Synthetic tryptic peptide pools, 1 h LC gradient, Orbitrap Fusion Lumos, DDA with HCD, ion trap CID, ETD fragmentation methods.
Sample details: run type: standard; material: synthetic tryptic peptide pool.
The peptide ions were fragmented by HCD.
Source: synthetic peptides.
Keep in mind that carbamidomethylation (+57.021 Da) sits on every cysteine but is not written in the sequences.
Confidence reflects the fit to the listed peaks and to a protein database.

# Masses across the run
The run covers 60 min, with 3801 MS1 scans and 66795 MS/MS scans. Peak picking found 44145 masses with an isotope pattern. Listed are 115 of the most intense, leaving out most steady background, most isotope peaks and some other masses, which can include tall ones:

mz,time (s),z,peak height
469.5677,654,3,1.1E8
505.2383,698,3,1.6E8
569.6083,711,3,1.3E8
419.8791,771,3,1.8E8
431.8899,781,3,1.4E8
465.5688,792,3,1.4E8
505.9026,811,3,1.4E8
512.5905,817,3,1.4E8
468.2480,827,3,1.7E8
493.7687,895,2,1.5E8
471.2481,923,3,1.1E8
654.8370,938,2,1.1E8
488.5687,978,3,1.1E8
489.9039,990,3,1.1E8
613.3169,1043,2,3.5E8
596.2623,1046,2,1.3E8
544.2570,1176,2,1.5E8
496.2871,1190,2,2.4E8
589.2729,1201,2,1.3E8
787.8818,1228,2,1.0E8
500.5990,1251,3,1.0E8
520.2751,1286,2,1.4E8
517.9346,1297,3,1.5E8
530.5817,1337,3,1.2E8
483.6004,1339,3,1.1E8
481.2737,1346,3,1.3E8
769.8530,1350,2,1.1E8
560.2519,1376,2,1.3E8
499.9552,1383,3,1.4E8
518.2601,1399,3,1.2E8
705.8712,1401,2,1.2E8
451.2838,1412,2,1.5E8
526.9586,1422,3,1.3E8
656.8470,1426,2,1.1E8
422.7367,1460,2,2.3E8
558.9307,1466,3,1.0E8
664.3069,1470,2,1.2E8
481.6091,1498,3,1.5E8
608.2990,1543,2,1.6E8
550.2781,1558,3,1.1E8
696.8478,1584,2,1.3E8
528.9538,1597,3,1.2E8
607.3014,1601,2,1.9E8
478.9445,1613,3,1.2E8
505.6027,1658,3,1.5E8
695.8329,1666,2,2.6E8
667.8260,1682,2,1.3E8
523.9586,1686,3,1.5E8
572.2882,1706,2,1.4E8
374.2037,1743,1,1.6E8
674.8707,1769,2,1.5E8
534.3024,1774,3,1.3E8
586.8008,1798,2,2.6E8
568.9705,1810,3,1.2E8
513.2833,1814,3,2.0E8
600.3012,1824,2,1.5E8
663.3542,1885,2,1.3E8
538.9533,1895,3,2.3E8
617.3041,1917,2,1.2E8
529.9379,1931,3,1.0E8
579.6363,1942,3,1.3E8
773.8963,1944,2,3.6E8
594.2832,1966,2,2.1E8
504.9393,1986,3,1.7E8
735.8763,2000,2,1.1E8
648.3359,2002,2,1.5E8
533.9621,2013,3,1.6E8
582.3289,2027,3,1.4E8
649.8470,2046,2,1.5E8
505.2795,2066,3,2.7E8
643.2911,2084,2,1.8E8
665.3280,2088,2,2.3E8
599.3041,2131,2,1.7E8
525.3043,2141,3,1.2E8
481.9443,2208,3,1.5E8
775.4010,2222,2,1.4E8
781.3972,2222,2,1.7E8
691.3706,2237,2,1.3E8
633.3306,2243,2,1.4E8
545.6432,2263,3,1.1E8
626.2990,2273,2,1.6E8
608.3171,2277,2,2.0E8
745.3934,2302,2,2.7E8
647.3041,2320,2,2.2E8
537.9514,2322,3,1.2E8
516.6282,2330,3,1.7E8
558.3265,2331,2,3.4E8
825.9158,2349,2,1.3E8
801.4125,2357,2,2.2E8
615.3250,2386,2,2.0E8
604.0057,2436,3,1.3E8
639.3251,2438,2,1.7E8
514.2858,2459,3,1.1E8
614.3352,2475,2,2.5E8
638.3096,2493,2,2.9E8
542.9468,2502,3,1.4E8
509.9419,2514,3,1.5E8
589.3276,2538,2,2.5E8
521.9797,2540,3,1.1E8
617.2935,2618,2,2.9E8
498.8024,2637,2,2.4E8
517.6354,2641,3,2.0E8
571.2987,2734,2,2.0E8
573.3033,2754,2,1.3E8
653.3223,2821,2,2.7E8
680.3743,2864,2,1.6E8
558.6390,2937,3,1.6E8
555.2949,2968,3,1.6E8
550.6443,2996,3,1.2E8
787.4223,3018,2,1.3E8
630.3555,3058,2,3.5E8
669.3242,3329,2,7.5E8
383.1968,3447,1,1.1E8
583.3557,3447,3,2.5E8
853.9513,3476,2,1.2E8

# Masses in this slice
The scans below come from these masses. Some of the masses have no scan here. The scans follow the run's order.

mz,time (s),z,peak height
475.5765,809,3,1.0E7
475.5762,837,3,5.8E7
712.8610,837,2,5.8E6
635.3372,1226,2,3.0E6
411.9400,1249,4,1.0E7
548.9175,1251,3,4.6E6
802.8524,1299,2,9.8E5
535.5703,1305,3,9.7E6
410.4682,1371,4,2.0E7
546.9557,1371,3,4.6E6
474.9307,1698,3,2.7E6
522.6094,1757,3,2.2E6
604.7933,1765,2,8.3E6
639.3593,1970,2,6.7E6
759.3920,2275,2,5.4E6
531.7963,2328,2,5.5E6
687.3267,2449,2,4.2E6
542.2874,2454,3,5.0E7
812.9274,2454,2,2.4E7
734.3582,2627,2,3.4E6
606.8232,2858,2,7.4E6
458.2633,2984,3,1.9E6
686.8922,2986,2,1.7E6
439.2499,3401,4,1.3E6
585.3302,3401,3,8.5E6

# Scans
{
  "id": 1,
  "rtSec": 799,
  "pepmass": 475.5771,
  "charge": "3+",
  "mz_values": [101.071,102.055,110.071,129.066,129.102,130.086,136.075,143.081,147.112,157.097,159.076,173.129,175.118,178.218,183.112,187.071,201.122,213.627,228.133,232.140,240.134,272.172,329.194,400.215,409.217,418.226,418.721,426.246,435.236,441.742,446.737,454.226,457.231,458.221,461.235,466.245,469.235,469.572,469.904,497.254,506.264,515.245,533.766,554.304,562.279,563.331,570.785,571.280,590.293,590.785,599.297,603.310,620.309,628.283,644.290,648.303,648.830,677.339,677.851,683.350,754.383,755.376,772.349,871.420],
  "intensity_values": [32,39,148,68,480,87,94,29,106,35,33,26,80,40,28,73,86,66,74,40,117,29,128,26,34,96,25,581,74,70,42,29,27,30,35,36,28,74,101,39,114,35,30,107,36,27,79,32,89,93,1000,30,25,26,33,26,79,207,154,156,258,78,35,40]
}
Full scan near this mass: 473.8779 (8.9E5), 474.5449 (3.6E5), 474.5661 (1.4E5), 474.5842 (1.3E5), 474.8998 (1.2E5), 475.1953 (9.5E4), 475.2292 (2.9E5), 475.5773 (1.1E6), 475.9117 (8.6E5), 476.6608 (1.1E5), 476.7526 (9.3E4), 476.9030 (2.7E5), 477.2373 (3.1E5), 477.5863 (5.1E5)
Top candidate: AGVGEEKAEQPPGR (confident, 99%)
Peak annotations:
mz,ion
101.071,a2
102.055,imm E
129.066,b2
129.102,internal GV-CO
157.097,internal GV
159.076,internal GE-CO
175.118,y1
187.071,internal GE
213.627,y4^2
228.133,b3
232.140,y2
329.194,y3
409.217,y4-NH3
426.246,y4
441.742,y8^2
458.221,internal EEKA
469.572,prec-H2O^3
469.904,prec-NH3^3
497.254,y9-H2O^2
506.264,y9^2
554.304,y5
570.785,y10^2
571.280,y10^2 M+1
590.293,y11-H2O^2
590.785,y11-NH3^2
599.297,y11^2
648.830,y12^2
677.339,y13^2
677.851,y13^2 M+1
683.350,y6
754.383,y7
755.376,y7 M+1
871.420,b9

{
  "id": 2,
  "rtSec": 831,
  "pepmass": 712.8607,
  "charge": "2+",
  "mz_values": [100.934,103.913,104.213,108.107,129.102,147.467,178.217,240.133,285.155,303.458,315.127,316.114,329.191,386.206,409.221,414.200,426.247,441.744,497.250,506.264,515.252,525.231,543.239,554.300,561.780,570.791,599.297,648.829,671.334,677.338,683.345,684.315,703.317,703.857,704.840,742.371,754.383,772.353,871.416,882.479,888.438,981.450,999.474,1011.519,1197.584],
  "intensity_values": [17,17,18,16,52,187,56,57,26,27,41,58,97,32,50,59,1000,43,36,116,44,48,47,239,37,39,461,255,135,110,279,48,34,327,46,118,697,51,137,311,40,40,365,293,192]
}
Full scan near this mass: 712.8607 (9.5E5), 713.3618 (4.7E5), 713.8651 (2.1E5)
The same neutral mass as scan 1, at another charge. Recurring here: scan 1's y6, y7, y8^2, y9^2, y10^2, y11^2, y12^2 and y13^2.
Top candidate: AGVGEEKAEQPPGR (confident, 99%)
Peak annotations:
mz,ion
285.155,b4
316.114,internal GEE
329.191,y3
386.206,a5
409.221,y4-NH3
414.200,b5
426.247,y4
441.744,y8^2
506.264,y9^2
515.252,a6
525.231,b6-H2O
543.239,b6
554.300,y5
561.780,y10-H2O^2
570.791,y10^2
599.297,y11^2
648.829,y12^2
671.334,b7
677.338,y13^2
683.345,y6
703.857,prec-H2O^2
742.371,b8
754.383,y7
871.416,b9
882.479,y8
981.450,b10-H2O
999.474,b10
1011.519,y9
1197.584,y11

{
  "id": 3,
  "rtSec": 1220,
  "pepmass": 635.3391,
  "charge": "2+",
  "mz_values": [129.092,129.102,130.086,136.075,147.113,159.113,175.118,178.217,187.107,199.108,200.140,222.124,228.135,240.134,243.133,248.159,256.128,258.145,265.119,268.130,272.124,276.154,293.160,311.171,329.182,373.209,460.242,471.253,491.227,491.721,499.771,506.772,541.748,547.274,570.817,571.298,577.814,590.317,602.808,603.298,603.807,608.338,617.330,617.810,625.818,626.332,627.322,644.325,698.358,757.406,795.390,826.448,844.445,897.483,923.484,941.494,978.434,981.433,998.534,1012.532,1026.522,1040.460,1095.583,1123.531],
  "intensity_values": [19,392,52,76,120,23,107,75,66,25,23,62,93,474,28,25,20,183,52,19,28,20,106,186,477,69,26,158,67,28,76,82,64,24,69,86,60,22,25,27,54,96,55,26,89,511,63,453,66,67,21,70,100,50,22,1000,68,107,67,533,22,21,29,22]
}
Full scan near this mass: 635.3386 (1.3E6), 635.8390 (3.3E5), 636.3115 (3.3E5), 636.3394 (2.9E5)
Top candidate: EKAPSLPSSPEK (confident, 99%)
Peak annotations:
mz,ion
129.102,y1-H2O
130.086,y1-NH3
147.113,y1
200.140,internal KA
240.134,b2-H2O
256.128,internal APS
258.145,b2
272.124,internal PSS
276.154,y2
311.171,b3-H2O
329.182,b3
373.209,y3
460.242,y4
471.253,y9^2
506.772,y10^2
547.274,y5
570.817,y11^2
608.338,b6-H2O
644.325,y6
757.406,y7
844.445,y8
897.483,b9
923.484,y9-H2O
941.494,y9
1012.532,y10

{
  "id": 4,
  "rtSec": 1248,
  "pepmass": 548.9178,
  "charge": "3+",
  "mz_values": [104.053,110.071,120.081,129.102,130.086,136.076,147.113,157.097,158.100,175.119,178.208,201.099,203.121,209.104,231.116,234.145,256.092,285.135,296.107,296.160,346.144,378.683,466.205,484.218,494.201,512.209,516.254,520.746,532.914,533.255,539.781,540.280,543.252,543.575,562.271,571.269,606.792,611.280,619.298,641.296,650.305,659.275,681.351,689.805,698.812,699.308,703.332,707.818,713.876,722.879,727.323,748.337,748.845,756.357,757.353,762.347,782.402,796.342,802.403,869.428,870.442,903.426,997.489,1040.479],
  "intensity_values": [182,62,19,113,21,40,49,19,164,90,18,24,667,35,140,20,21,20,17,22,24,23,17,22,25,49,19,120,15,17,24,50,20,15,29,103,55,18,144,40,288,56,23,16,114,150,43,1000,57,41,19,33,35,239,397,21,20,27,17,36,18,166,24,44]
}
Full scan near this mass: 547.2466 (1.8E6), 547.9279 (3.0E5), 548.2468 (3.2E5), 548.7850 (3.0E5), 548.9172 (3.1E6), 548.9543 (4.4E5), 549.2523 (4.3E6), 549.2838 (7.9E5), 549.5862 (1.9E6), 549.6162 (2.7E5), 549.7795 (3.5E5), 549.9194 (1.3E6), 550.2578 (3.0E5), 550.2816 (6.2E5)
Top candidate: MVDSATHFHGNCLR (confident, 99%)
Peak annotations:
mz,ion
104.053,imm M
110.071,imm H
120.081,imm F
175.119,y1
203.121,a2
231.116,b2
285.135,internal HF
346.144,b3
378.683,y6^2
520.746,y8^2
562.271,y4
571.269,y9^2
606.792,y10^2
619.298,y5
641.296,y11-H2O^2
650.305,y11^2
698.812,y12-H2O^2
699.308,y12-NH3^2
707.818,y12^2
748.845,y13-NH3^2
756.357,y6
757.353,y13^2
903.426,y7
1040.479,y8

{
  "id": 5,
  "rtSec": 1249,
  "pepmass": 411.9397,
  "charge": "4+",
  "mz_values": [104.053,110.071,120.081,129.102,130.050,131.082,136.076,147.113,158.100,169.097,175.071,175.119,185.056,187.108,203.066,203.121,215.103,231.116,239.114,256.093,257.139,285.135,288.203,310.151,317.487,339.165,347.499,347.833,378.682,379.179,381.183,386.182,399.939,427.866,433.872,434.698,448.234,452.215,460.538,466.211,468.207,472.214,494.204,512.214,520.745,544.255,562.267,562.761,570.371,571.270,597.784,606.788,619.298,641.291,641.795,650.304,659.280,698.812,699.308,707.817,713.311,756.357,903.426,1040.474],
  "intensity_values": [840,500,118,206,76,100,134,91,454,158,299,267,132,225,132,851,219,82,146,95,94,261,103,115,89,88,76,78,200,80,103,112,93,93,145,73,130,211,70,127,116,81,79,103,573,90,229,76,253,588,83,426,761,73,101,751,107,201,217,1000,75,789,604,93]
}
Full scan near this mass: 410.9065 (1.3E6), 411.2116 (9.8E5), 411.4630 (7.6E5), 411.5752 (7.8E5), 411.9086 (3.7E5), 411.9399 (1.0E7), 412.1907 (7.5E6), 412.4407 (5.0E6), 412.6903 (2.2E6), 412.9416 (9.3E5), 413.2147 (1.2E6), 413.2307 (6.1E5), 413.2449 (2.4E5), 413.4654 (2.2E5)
Same neutral mass as scan 4, in a different charge state and at about the same time. The peaks in common include scan 4's y6, y6^2, y7, y8^2, y9^2, y10^2, y11^2 and y12^2.
Top candidate: MVDSATHFHGNCLR (confident, 99%)
Peak annotations:
mz,ion
104.053,imm M
110.071,imm H
120.081,imm F
175.071,internal DS-CO
175.119,y1
185.056,internal DS-H2O
187.108,internal VD-CO
203.066,internal DS
203.121,a2
215.103,internal VD
231.116,b2
239.114,internal TH
257.139,internal HF-CO
285.135,internal HF
288.203,y2
310.151,y5^2
347.499,y8^3
347.833,y8^3 M+1
378.682,y6^2
379.179,y13^4
381.183,y9^3
386.182,internal THF
433.872,y11^3
448.234,y3
452.215,y7^2
472.214,y12^3
520.745,y8^2
562.761,y9-NH3^2
571.270,y9^2
597.784,y10-H2O^2
606.788,y10^2
619.298,y5
641.795,y11-NH3^2
650.304,y11^2
698.812,y12-H2O^2
699.308,y12-NH3^2
707.817,y12^2
756.357,y6
903.426,y7

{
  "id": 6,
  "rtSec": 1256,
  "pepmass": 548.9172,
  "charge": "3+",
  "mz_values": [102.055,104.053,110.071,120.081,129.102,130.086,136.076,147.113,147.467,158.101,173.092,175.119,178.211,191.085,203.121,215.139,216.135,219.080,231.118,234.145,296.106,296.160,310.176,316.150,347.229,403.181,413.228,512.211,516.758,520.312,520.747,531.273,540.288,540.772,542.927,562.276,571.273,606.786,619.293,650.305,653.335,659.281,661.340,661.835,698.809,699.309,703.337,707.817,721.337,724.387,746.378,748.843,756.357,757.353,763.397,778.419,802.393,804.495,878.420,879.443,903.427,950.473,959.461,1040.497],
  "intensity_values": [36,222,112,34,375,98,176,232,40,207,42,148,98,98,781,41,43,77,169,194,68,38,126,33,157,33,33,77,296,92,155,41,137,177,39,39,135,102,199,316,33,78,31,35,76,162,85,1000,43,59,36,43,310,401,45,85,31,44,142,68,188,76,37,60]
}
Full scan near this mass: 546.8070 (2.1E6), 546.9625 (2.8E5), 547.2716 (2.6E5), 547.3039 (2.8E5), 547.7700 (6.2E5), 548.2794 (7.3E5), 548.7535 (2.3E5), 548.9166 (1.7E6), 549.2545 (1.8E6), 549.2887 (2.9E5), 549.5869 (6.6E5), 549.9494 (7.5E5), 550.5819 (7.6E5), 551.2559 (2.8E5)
Same neutral mass as scan 5, in a different charge state and at about the same time. The peaks in common include that scan's y5, y6, y7, y8^2, y9^2, y10^2, y11^2 and y12^2.
Top candidate: MVDSATHFHGNCLR (confident, 99%)
Peak annotations:
mz,ion
104.053,imm M
110.071,imm H
120.081,imm F
173.092,internal AT
175.119,y1
203.121,a2
231.118,b2
520.747,y8^2
562.276,y4
571.273,y9^2
606.786,y10^2
619.293,y5
650.305,y11^2
698.809,y12-H2O^2
699.309,y12-NH3^2
707.817,y12^2
748.843,y13-NH3^2
756.357,y6
757.353,y13^2
903.427,y7
1040.497,y8

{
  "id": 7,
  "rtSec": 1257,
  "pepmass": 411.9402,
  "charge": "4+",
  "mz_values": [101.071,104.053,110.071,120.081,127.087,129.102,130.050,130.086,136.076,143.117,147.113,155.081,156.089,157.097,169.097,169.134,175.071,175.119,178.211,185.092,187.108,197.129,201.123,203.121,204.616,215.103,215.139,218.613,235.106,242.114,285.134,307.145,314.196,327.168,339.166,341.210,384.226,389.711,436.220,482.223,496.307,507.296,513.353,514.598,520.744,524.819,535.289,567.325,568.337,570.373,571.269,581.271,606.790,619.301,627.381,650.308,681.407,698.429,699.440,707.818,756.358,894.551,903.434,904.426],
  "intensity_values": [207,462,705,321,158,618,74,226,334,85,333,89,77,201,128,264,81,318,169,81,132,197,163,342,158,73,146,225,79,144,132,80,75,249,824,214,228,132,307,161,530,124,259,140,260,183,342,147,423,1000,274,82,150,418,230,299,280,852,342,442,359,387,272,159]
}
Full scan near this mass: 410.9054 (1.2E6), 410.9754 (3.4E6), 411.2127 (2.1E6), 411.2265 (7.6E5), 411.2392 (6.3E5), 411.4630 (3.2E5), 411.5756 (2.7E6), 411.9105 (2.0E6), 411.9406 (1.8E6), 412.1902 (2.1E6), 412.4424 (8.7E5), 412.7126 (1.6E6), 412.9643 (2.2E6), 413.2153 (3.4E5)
The same neutral mass as scan 4, in a different charge state and at about the same time. The peaks in common include that scan's y5, y6, y7, y8^2, y9^2, y10^2, y11^2 and y12^2.
Top candidate: MVDSATHFHGNCLR (confident, 99%)
Peak annotations:
mz,ion
104.053,imm M
110.071,imm H
120.081,imm F
175.119,y1
203.121,a2
520.744,y8^2
571.269,y9^2
606.790,y10^2
619.301,y5
650.308,y11^2
707.818,y12^2
756.358,y6
903.434,y7
904.426,y7 M+1

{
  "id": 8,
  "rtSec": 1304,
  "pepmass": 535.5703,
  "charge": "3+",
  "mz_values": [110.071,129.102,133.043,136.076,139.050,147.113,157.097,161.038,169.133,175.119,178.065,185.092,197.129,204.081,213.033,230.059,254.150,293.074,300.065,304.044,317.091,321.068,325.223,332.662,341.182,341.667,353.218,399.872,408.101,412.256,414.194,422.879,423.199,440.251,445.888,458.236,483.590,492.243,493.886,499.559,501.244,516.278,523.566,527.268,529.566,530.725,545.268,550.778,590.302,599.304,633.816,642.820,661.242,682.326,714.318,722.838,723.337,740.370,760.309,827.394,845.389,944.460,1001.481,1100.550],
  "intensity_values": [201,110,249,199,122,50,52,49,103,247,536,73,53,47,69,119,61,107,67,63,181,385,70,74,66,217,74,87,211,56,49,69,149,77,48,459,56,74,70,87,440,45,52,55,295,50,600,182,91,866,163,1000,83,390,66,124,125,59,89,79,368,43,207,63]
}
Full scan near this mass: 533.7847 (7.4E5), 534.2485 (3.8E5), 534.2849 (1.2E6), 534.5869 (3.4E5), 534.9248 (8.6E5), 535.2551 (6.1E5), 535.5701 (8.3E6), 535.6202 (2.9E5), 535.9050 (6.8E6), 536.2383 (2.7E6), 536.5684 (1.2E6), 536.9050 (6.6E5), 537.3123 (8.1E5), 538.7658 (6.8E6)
Top candidate: CCSPVGVYHSPADR (confident, 99%)
Peak annotations:
mz,ion
110.071,imm H
129.102,internal VG-CO
133.043,a1
136.076,imm Y
157.097,internal VG
169.133,internal PV-CO
175.119,y1
185.092,internal SP
197.129,internal PV
254.150,internal PVG
293.074,a2
321.068,b2
332.662,y6-H2O^2
341.182,internal SPVG
341.667,y6^2
353.218,internal PVGV
399.872,y11^3
408.101,b3
414.194,y7-H2O^2
423.199,y7^2
458.236,y4
492.243,y9-H2O^2
501.244,y9^2
516.278,internal PVGVY
529.566,prec-H2O^3
530.725,b9^2
545.268,y5
550.778,y10^2
590.302,y11-H2O^2
599.304,y11^2
633.816,y12-H2O^2
642.820,y12^2
661.242,b6
682.326,y6
714.318,y13-NH3^2
722.838,y13^2
723.337,y13^2 M+1
760.309,b7
845.389,y7
944.460,y8
1001.481,y9
1100.550,y10

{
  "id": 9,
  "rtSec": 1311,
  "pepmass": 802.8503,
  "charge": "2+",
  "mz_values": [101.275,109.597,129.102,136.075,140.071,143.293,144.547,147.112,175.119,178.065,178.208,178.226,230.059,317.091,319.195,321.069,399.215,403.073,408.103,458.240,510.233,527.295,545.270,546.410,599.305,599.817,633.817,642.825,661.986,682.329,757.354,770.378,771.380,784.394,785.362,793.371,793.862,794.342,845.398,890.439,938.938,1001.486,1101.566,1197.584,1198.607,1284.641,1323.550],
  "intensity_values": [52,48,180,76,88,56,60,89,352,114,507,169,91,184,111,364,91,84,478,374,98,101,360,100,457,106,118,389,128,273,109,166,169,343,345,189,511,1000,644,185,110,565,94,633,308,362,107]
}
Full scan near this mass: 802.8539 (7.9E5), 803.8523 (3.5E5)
The same neutral mass as scan 8, in a different charge state and at about the same time. Recurring here: scan 8's y1, y4, y5, y6, y7, y9, y11^2 and y12^2.
Top candidate: CCSPVGVYHSPADR (confident, 99%)
Peak annotations:
mz,ion
136.075,imm Y
175.119,y1
321.069,b2
408.103,b3
458.240,y4
545.270,y5
599.305,y11^2
599.817,y11^2 M+1
633.817,y12-H2O^2
642.825,y12^2
682.329,y6
793.862,prec-H2O^2
794.342,prec-NH3^2
845.398,y7
1001.486,y9
1284.641,y12

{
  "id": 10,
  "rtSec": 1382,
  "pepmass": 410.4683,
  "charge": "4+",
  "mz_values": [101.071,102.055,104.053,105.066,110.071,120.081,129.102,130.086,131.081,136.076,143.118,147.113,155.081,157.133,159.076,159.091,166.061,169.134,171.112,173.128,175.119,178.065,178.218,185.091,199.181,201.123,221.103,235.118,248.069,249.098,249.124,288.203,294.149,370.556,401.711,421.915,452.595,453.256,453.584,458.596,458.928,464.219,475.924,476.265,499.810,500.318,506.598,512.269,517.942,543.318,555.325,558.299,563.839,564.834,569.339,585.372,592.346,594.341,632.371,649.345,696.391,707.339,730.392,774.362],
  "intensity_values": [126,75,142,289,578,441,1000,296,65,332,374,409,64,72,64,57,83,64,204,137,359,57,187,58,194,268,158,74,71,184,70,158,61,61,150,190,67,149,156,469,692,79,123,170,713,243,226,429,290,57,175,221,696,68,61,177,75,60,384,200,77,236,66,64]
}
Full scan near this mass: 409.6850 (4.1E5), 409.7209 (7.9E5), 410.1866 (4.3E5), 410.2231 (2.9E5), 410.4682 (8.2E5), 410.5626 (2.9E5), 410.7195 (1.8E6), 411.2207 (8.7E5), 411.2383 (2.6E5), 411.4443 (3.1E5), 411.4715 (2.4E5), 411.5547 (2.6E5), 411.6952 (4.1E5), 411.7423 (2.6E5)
Top candidate: SCQHQGVRTPSLLR (confident, 99%)
Peak annotations:
mz,ion
101.071,imm Q
110.071,imm H
175.119,y1
248.069,b2
288.203,y2
421.915,y11^3
499.810,y9^2
500.318,y9^2 M+1
517.942,y13^3
555.325,y10-NH3^2
563.839,y10^2
585.372,y5
632.371,y11^2
696.391,y12^2

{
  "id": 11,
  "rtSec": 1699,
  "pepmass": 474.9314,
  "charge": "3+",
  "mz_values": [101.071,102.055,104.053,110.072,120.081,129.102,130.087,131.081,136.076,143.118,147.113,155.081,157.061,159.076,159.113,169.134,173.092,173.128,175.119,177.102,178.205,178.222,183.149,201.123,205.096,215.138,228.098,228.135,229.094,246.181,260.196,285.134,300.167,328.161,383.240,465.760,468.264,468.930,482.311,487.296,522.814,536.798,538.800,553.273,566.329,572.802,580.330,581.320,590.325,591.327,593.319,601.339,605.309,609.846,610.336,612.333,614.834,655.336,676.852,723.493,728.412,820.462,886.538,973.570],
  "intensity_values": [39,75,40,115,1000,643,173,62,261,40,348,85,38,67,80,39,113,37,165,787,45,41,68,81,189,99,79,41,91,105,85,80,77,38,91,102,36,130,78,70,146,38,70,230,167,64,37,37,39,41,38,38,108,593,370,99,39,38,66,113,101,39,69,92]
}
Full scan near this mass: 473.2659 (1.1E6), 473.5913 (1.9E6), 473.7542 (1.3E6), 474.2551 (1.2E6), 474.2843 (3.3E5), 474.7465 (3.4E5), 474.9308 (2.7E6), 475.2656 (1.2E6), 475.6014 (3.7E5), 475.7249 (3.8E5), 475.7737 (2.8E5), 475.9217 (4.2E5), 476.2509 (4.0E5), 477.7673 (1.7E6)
Top candidate: GFSSASYLKVHVK (confident, 99%)
Peak annotations:
mz,ion
110.072,imm H
120.081,imm F
129.102,y1-H2O
130.087,y1-NH3
131.081,internal SA-CO
136.076,imm Y
147.113,y1
159.076,internal SA
177.102,a2
205.096,b2
246.181,y2
383.240,y3
468.930,prec-H2O^3
482.311,y4
487.296,y8^2
522.814,y9^2
566.329,y10^2
601.339,y11-NH3^2
609.846,y11^2
723.493,y6
973.570,y8

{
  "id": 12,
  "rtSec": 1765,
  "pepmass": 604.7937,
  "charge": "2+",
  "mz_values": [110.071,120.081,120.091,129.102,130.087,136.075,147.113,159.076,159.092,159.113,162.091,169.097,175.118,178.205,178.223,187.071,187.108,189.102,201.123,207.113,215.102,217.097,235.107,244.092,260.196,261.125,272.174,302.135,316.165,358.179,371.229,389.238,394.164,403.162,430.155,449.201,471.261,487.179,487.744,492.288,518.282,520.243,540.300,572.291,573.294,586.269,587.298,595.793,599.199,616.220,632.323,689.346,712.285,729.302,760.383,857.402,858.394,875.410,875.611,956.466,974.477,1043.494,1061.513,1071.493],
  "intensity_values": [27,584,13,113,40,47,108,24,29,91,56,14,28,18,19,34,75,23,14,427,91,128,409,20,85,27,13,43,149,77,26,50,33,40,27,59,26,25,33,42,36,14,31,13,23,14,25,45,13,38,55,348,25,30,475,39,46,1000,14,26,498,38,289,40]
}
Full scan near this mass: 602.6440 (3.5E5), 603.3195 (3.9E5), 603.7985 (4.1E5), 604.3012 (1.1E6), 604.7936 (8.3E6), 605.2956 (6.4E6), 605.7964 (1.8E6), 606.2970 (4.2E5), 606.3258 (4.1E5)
Top candidate: no confident match

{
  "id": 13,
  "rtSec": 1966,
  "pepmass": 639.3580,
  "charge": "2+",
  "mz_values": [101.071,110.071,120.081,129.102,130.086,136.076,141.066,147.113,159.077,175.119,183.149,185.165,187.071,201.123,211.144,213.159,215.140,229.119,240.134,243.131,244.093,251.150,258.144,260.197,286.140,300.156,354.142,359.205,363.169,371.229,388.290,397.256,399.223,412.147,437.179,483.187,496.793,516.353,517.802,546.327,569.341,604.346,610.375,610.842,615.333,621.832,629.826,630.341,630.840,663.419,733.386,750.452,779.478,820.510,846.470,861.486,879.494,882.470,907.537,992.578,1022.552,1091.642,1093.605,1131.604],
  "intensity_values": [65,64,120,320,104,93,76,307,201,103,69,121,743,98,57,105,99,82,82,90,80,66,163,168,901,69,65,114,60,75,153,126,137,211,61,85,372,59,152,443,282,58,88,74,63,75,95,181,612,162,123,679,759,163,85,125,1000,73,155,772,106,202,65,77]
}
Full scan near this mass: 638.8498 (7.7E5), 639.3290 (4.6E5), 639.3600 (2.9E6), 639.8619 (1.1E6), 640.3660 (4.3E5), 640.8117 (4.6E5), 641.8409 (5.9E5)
Top candidate: GEVLESFQKLK (confident, 99%)
Peak annotations:
mz,ion
101.071,imm Q
120.081,imm F
129.102,y1-H2O
130.086,y1-NH3
147.113,y1
159.077,a2
185.165,internal VL-CO
187.071,b2
201.123,internal EV-CO
213.159,internal VL
215.140,internal LE-CO
229.119,internal EV
243.131,internal LE
258.144,a3
260.197,y2
286.140,b3
363.169,internal SFQ
371.229,a4
388.290,y3
399.223,b4
496.793,y8^2
516.353,y4
546.327,y9^2
610.842,y10^2
630.840,prec-NH3^2
663.419,y5
750.452,y6
861.486,y7-H2O
879.494,y7
992.578,y8
1091.642,y9
1131.604,b10

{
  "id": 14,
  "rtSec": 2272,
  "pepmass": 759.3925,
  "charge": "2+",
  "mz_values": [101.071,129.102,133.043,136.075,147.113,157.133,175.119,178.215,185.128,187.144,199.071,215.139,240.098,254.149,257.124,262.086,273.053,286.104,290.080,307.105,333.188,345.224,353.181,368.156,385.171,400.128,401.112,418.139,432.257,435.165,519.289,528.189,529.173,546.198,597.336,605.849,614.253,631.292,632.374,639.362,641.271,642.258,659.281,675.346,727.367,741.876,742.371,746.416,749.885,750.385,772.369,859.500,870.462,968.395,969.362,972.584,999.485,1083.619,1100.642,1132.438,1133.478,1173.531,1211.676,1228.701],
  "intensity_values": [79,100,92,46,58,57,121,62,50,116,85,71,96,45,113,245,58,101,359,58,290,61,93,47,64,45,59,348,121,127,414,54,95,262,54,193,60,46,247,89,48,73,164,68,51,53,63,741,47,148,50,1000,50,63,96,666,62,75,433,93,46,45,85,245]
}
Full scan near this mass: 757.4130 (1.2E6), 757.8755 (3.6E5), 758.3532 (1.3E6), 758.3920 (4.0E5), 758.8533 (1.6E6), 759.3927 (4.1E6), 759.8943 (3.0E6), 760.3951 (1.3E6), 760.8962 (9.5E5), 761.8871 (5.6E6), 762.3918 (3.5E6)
Top candidate: CEQQLLNLSVSAR (confident, 99%)
Peak annotations:
mz,ion
101.071,imm Q
133.043,a1
175.119,y1
257.124,internal QQ
262.086,a2
290.080,b2
333.188,y3
400.128,b3-H2O
401.112,b3-NH3
418.139,b3
432.257,y4
519.289,y5
528.189,b4-H2O
529.173,b4-NH3
546.198,b4
605.849,y11-H2O^2
631.292,a5
632.374,y6
641.271,b5-H2O
642.258,b5-NH3
659.281,b5
746.416,y7
750.385,prec-H2O^2
772.369,b6
859.500,y8
972.584,y9
999.485,b8
1083.619,y10-NH3
1100.642,y10
1211.676,y11-NH3
1228.701,y11

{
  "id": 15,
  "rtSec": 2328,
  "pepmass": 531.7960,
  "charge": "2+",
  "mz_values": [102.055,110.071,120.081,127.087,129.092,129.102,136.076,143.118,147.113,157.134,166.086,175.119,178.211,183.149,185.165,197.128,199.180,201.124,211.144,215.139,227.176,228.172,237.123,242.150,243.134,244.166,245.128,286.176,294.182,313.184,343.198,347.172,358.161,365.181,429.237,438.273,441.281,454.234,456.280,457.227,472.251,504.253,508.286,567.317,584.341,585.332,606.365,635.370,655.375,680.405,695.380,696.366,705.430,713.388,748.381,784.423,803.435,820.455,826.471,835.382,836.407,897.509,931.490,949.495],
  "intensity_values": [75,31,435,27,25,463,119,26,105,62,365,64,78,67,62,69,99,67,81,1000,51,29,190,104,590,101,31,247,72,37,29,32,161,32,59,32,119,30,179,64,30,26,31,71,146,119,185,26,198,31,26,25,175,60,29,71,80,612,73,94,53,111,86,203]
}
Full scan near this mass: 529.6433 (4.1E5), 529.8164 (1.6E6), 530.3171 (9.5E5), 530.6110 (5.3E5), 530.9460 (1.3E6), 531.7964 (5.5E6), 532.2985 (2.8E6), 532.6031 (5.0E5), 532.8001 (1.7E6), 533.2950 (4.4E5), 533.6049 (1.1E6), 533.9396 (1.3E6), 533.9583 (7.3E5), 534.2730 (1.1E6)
Top candidate: LEDVKLQAF (confident, 99%)
Peak annotations:
mz,ion
102.055,imm E
120.081,imm F
166.086,y1
215.139,a2
228.172,internal VK
237.123,y2
242.150,internal LQ
243.134,b2
313.184,internal LQA
343.198,internal DVK
347.172,y3-H2O
358.161,b3
365.181,y3
429.237,a4
441.281,internal KLQA
456.280,internal DVKL
457.227,b4
567.317,b5-H2O
585.332,b5
606.365,y5
680.405,b6-H2O
705.430,y6
803.435,y7-NH3
820.455,y7
826.471,b7
897.509,b8
931.490,y8-H2O
949.495,y8

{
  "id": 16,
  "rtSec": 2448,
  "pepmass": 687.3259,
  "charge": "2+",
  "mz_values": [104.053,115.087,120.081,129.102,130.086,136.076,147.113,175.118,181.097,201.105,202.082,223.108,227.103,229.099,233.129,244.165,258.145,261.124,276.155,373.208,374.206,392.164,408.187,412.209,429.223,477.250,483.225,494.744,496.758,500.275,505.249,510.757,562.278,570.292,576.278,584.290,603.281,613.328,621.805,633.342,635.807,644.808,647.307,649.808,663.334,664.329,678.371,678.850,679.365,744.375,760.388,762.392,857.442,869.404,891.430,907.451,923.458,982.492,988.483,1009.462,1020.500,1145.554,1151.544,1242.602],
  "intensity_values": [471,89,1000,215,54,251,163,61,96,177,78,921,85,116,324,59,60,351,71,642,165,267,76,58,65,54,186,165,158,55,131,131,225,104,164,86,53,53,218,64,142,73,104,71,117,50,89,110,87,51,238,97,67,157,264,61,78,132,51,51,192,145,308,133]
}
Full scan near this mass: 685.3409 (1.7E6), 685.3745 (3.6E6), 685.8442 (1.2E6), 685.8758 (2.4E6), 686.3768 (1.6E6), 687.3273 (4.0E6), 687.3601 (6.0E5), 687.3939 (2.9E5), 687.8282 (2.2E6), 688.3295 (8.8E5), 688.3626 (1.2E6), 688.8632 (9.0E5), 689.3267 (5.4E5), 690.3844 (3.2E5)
Top candidate: MPYLKEEPYFG (confident, 99%)
Peak annotations:
mz,ion
104.053,imm M
120.081,imm F
136.076,imm Y
201.105,a2
223.108,y2
227.103,internal EP
229.099,b2
233.129,internal PY-CO
258.145,internal KE
261.124,internal PY
374.206,internal PYL
392.164,b3
408.187,internal PYF
477.250,a4
483.225,y4
494.744,b8^2
500.275,internal LKEE
505.249,b4
576.278,b9^2
621.805,y10^2
633.342,b5
649.808,b10^2
744.375,b6-H2O
760.388,internal PYLKEE
762.392,b6
869.404,y7
891.430,b7
982.492,y8
988.483,b8
1145.554,y9
1151.544,b9
1242.602,y10

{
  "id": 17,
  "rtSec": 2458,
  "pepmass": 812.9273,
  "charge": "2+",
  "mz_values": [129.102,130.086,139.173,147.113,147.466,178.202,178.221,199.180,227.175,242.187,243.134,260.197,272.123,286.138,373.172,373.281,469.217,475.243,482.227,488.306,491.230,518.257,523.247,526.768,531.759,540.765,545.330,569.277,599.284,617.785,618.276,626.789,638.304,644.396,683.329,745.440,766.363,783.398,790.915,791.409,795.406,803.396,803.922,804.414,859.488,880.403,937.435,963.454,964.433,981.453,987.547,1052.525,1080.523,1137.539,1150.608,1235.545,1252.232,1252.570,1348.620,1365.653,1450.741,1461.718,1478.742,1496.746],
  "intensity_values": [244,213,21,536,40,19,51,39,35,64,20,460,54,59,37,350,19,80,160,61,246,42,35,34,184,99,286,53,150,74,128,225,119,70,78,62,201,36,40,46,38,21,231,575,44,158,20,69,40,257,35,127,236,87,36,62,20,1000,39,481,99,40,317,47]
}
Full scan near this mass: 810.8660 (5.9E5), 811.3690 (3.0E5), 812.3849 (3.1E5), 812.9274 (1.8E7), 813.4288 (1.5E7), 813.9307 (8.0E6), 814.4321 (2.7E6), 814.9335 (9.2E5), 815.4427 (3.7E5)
Top candidate: RGNFYQNTVGDLLK (confident, 99%)
Peak annotations:
mz,ion
129.102,y1-H2O
130.086,y1-NH3
147.113,y1
199.180,internal LL-CO
227.175,internal LL
242.187,y2-H2O
260.197,y2
272.123,internal VGD
286.138,internal GDL
373.172,internal TVGD
373.281,y3
475.243,b4
482.227,b8-H2O^2
488.306,y4
491.230,b8^2
531.759,b9-H2O^2
540.765,b9^2
545.330,y5
569.277,b10^2
617.785,b11-H2O^2
618.276,b11-NH3^2
626.789,b11^2
638.304,b5
644.396,y6
683.329,b12^2
745.440,y7
766.363,b6
803.922,prec-H2O^2
804.414,prec-NH3^2
859.488,y8
880.403,b7
964.433,b8-NH3
981.453,b8
987.547,y9
1052.525,a9
1080.523,b9
1137.539,b10
1150.608,y10
1235.545,b11-NH3
1252.570,b11
1348.620,b12-NH3
1365.653,b12
1450.741,y13-H2O
1461.718,b13-NH3
1478.742,b13

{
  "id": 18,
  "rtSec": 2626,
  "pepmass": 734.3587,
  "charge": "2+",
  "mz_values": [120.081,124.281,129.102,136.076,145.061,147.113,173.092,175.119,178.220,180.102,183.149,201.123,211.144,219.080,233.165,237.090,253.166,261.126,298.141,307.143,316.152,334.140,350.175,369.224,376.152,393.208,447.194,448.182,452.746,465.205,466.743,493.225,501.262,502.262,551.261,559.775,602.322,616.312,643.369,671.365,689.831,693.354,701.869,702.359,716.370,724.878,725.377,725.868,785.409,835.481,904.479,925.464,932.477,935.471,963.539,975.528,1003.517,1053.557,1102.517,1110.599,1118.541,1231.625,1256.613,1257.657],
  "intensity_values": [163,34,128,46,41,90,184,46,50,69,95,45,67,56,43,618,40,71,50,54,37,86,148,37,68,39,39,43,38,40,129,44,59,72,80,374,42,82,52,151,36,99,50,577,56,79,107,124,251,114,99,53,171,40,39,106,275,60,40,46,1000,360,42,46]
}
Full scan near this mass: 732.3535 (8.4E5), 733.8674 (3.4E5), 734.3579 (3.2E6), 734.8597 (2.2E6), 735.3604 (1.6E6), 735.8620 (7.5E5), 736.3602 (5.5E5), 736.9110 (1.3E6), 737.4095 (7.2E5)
Top candidate: LRACGLNFADLM[Oxidation]A (confident, 99%)
Peak annotations:
mz,ion
120.081,imm F
173.092,y2-CH4SO
219.080,y2-H2O
237.090,y2
253.166,b2-NH3
261.126,internal LM[Oxidation]
334.140,internal FAD
350.175,y3
376.152,internal DLM[Oxidation]
393.208,b7^2
447.194,y4-H2O
448.182,internal NFAD
465.205,y4
466.743,b8^2
501.262,b4
502.262,b9^2
551.261,b10-NH3^2
559.775,b10^2
616.312,b11^2
643.369,a6
671.365,b6
689.831,b12^2
702.359,prec-CH4SO^2
785.409,b7
904.479,a8
932.477,b8
975.528,a9
1003.517,b9
1118.541,b10
1231.625,b11

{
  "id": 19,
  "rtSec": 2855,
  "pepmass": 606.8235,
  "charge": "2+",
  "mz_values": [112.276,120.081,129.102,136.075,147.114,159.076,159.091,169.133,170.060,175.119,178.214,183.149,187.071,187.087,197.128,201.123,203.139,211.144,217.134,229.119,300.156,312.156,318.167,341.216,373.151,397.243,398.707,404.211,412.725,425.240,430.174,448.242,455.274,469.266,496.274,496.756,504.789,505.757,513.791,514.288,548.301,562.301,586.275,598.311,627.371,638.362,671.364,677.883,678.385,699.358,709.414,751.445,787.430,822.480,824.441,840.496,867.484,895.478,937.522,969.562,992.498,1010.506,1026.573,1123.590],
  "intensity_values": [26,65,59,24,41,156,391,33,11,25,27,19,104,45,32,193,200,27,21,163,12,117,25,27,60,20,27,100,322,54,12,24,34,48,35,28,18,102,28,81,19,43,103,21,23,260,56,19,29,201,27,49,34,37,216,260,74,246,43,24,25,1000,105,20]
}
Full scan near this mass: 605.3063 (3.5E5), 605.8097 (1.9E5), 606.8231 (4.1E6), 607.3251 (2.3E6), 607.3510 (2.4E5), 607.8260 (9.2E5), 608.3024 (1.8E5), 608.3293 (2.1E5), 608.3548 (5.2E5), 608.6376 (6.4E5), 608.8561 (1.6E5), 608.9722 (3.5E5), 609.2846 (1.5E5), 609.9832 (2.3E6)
Top candidate: DAWGRLPVDLA (confident, 99%)
Peak annotations:
mz,ion
159.076,a2
159.091,imm W
169.133,internal PV-CO
183.149,internal LP-CO
187.071,b2
197.128,internal PV
201.123,internal DL-CO
203.139,y2
211.144,internal LP
229.119,internal DL
300.156,y3-H2O
312.156,internal PVD
318.167,y3
373.151,b3
398.707,b7^2
425.240,internal LPVD
430.174,b4
448.242,b8^2
496.274,y5-H2O
496.756,b9-H2O^2
504.789,y9-H2O^2
505.757,b9^2
513.791,y9^2
514.288,y5
562.301,b10^2
586.275,b5
598.311,prec-NH3^2
627.371,y6
671.364,a6
699.358,b6
822.480,y8-H2O
840.496,y8
867.484,a8
895.478,b8
992.498,b9-H2O
1010.506,b9
1026.573,y9
1123.590,b10

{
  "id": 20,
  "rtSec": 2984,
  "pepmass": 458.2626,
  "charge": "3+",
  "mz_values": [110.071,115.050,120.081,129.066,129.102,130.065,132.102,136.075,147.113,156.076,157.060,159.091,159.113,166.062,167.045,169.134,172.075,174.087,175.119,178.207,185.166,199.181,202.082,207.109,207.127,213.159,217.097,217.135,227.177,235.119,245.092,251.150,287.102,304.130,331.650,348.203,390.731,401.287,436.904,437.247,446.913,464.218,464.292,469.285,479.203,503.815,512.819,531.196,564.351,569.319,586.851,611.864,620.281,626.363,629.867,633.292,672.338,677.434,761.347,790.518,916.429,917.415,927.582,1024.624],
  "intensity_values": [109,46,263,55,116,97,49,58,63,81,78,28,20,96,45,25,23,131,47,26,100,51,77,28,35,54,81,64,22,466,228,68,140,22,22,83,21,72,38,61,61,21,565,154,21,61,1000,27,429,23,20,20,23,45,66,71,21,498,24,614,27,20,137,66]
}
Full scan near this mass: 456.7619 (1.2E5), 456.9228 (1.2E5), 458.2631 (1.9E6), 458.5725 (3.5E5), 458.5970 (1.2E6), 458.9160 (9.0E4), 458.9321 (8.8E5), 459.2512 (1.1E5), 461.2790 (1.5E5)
Top candidate: NSFPHLLYRLL (confident, 99%)
Peak annotations:
mz,ion
110.071,imm H
120.081,imm F
132.102,y1
136.075,imm Y
174.087,a2
202.082,b2
207.127,internal PH-CO
227.177,y2-H2O
235.119,internal PH
251.150,internal HL
348.203,internal PHL
401.287,y3
464.292,y7^2
512.819,y8^2
564.351,y4
629.867,y10^2
677.434,y5
790.518,y6
927.582,y7
1024.624,y8

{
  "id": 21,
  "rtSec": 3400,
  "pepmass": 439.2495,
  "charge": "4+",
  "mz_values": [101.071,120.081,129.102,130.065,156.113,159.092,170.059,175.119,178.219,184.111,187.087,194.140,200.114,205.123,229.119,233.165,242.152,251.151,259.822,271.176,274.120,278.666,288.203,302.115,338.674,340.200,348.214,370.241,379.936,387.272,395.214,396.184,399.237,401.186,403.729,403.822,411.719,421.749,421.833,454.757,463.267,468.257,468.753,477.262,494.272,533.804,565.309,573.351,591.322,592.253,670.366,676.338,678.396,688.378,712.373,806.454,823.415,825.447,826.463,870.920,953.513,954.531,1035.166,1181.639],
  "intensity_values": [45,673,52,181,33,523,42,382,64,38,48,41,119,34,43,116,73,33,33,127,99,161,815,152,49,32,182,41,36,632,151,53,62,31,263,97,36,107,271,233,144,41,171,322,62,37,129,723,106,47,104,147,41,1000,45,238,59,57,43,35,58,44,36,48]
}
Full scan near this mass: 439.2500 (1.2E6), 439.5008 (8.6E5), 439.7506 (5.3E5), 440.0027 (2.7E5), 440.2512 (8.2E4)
Top candidate: DKHLALQFIDWVLR (confident, 99%)
Peak annotations:
mz,ion
101.071,imm Q
120.081,imm F
159.092,imm W
175.119,y1
194.140,y3^2
229.119,internal ID
242.152,internal LQ
251.151,internal HL
271.176,y2-NH3
274.120,internal DW-CO
278.666,y4-NH3^2
288.203,y2
302.115,internal DW
370.241,y3-NH3
387.272,y3
395.214,b7-NH3^2
399.237,internal WVL
401.186,internal DWV
403.729,b7^2
468.257,b8-H2O^2
468.753,b8-NH3^2
477.262,b8^2
494.272,b4
533.804,b9^2
565.309,b5
573.351,y4
591.322,b10^2
670.366,y5-H2O
678.396,b6
688.378,y5
806.454,b7
953.513,b8
954.531,b8 M+1
1181.639,b10

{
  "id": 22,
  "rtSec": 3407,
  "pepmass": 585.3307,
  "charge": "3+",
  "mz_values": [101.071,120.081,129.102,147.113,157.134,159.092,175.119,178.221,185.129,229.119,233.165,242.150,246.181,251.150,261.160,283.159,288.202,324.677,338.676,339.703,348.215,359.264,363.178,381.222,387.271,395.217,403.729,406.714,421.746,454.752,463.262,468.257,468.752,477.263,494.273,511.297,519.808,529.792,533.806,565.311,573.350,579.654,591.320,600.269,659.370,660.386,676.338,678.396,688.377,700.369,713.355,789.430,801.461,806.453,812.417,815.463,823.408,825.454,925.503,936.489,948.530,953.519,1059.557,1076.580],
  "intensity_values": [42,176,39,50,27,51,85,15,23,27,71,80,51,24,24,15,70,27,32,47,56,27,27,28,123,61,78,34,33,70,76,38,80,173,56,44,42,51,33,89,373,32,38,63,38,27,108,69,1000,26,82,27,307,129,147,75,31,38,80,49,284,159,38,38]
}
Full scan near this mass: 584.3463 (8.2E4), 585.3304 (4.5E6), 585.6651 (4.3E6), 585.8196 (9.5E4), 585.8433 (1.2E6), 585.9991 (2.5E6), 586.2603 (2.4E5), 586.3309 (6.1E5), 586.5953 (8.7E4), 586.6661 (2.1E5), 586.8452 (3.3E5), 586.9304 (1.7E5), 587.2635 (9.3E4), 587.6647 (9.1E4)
Same neutral mass as scan 21, in a different charge state and at about the same time. The peaks in common include that scan's b8^2, b9^2, b10^2, y1, y2, y3, y4 and y5.
Top candidate: DKHLALQFIDWVLR (confident, 99%)
Peak annotations:
mz,ion
101.071,imm Q
120.081,imm F
157.134,internal LA-CO
159.092,imm W
175.119,y1
185.129,internal LA
229.119,internal ID
233.165,internal FI-CO
242.150,internal LQ
251.150,internal HL
261.160,internal FI
283.159,b5^2
288.202,y2
339.703,b6^2
363.178,b3-H2O
387.271,y3
395.217,b7-NH3^2
403.729,b7^2
468.257,b8-H2O^2
468.752,b8-NH3^2
477.263,b8^2
494.273,b4
529.792,y8-H2O^2
533.806,b9^2
565.311,b5
573.350,y4
579.654,prec-NH3^3
591.320,b10^2
660.386,b6-H2O
678.396,b6
688.377,y5
789.430,b7-NH3
801.461,y6
806.453,b7
936.489,b8-NH3
948.530,y7
953.519,b8
1059.557,y8-NH3
1076.580,y8

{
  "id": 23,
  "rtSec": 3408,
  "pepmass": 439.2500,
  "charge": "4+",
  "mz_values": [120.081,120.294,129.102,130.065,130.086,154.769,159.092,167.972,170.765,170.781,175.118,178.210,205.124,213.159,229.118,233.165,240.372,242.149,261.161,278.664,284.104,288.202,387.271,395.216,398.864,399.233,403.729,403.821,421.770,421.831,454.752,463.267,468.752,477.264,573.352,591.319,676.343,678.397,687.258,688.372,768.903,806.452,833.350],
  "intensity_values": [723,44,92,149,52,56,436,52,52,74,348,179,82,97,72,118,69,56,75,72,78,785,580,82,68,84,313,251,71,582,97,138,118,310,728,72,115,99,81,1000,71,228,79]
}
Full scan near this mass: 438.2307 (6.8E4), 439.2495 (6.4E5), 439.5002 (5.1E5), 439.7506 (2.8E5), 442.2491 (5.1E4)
The same neutral mass as scan 22, at another charge and at about the same time. Recurring here: that scan's b7^2, b8^2, b10^2, y1, y2, y3, y4 and y5.
Top candidate: DKHLALQFIDWVLR (confident, 99%)
Peak annotations:
mz,ion
120.081,imm F
159.092,imm W
175.118,y1
213.159,internal VL
229.118,internal ID
233.165,internal FI-CO
242.149,internal LQ
261.161,internal FI
278.664,y4-NH3^2
288.202,y2
387.271,y3
395.216,b7-NH3^2
399.233,internal WVL
403.729,b7^2
468.752,b8-NH3^2
477.264,b8^2
573.352,y4
591.319,b10^2
678.397,b6
688.372,y5
806.452,b7

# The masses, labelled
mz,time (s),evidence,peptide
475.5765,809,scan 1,AGVGEEKAEQPPGR
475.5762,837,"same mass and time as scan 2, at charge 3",AGVGEEKAEQPPGR
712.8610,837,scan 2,AGVGEEKAEQPPGR
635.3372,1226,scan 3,EKAPSLPSSPEK
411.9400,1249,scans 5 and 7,MVDSATHFHGNCLR
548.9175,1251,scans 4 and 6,MVDSATHFHGNCLR
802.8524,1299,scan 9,CCSPVGVYHSPADR
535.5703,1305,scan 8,CCSPVGVYHSPADR
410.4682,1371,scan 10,SCQHQGVRTPSLLR
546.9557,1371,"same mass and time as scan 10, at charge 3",SCQHQGVRTPSLLR
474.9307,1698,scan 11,GFSSASYLKVHVK
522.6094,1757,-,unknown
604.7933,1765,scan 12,unknown
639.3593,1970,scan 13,GEVLESFQKLK
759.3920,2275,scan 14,CEQQLLNLSVSAR
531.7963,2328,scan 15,LEDVKLQAF
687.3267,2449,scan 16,MPYLKEEPYFG
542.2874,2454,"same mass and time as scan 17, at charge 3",RGNFYQNTVGDLLK
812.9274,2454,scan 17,RGNFYQNTVGDLLK
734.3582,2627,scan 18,LRACGLNFADLM[Oxidation]A
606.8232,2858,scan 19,DAWGRLPVDLA
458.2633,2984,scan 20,NSFPHLLYRLL
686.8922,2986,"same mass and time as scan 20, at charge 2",NSFPHLLYRLL
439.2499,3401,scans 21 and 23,DKHLALQFIDWVLR
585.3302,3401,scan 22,DKHLALQFIDWVLR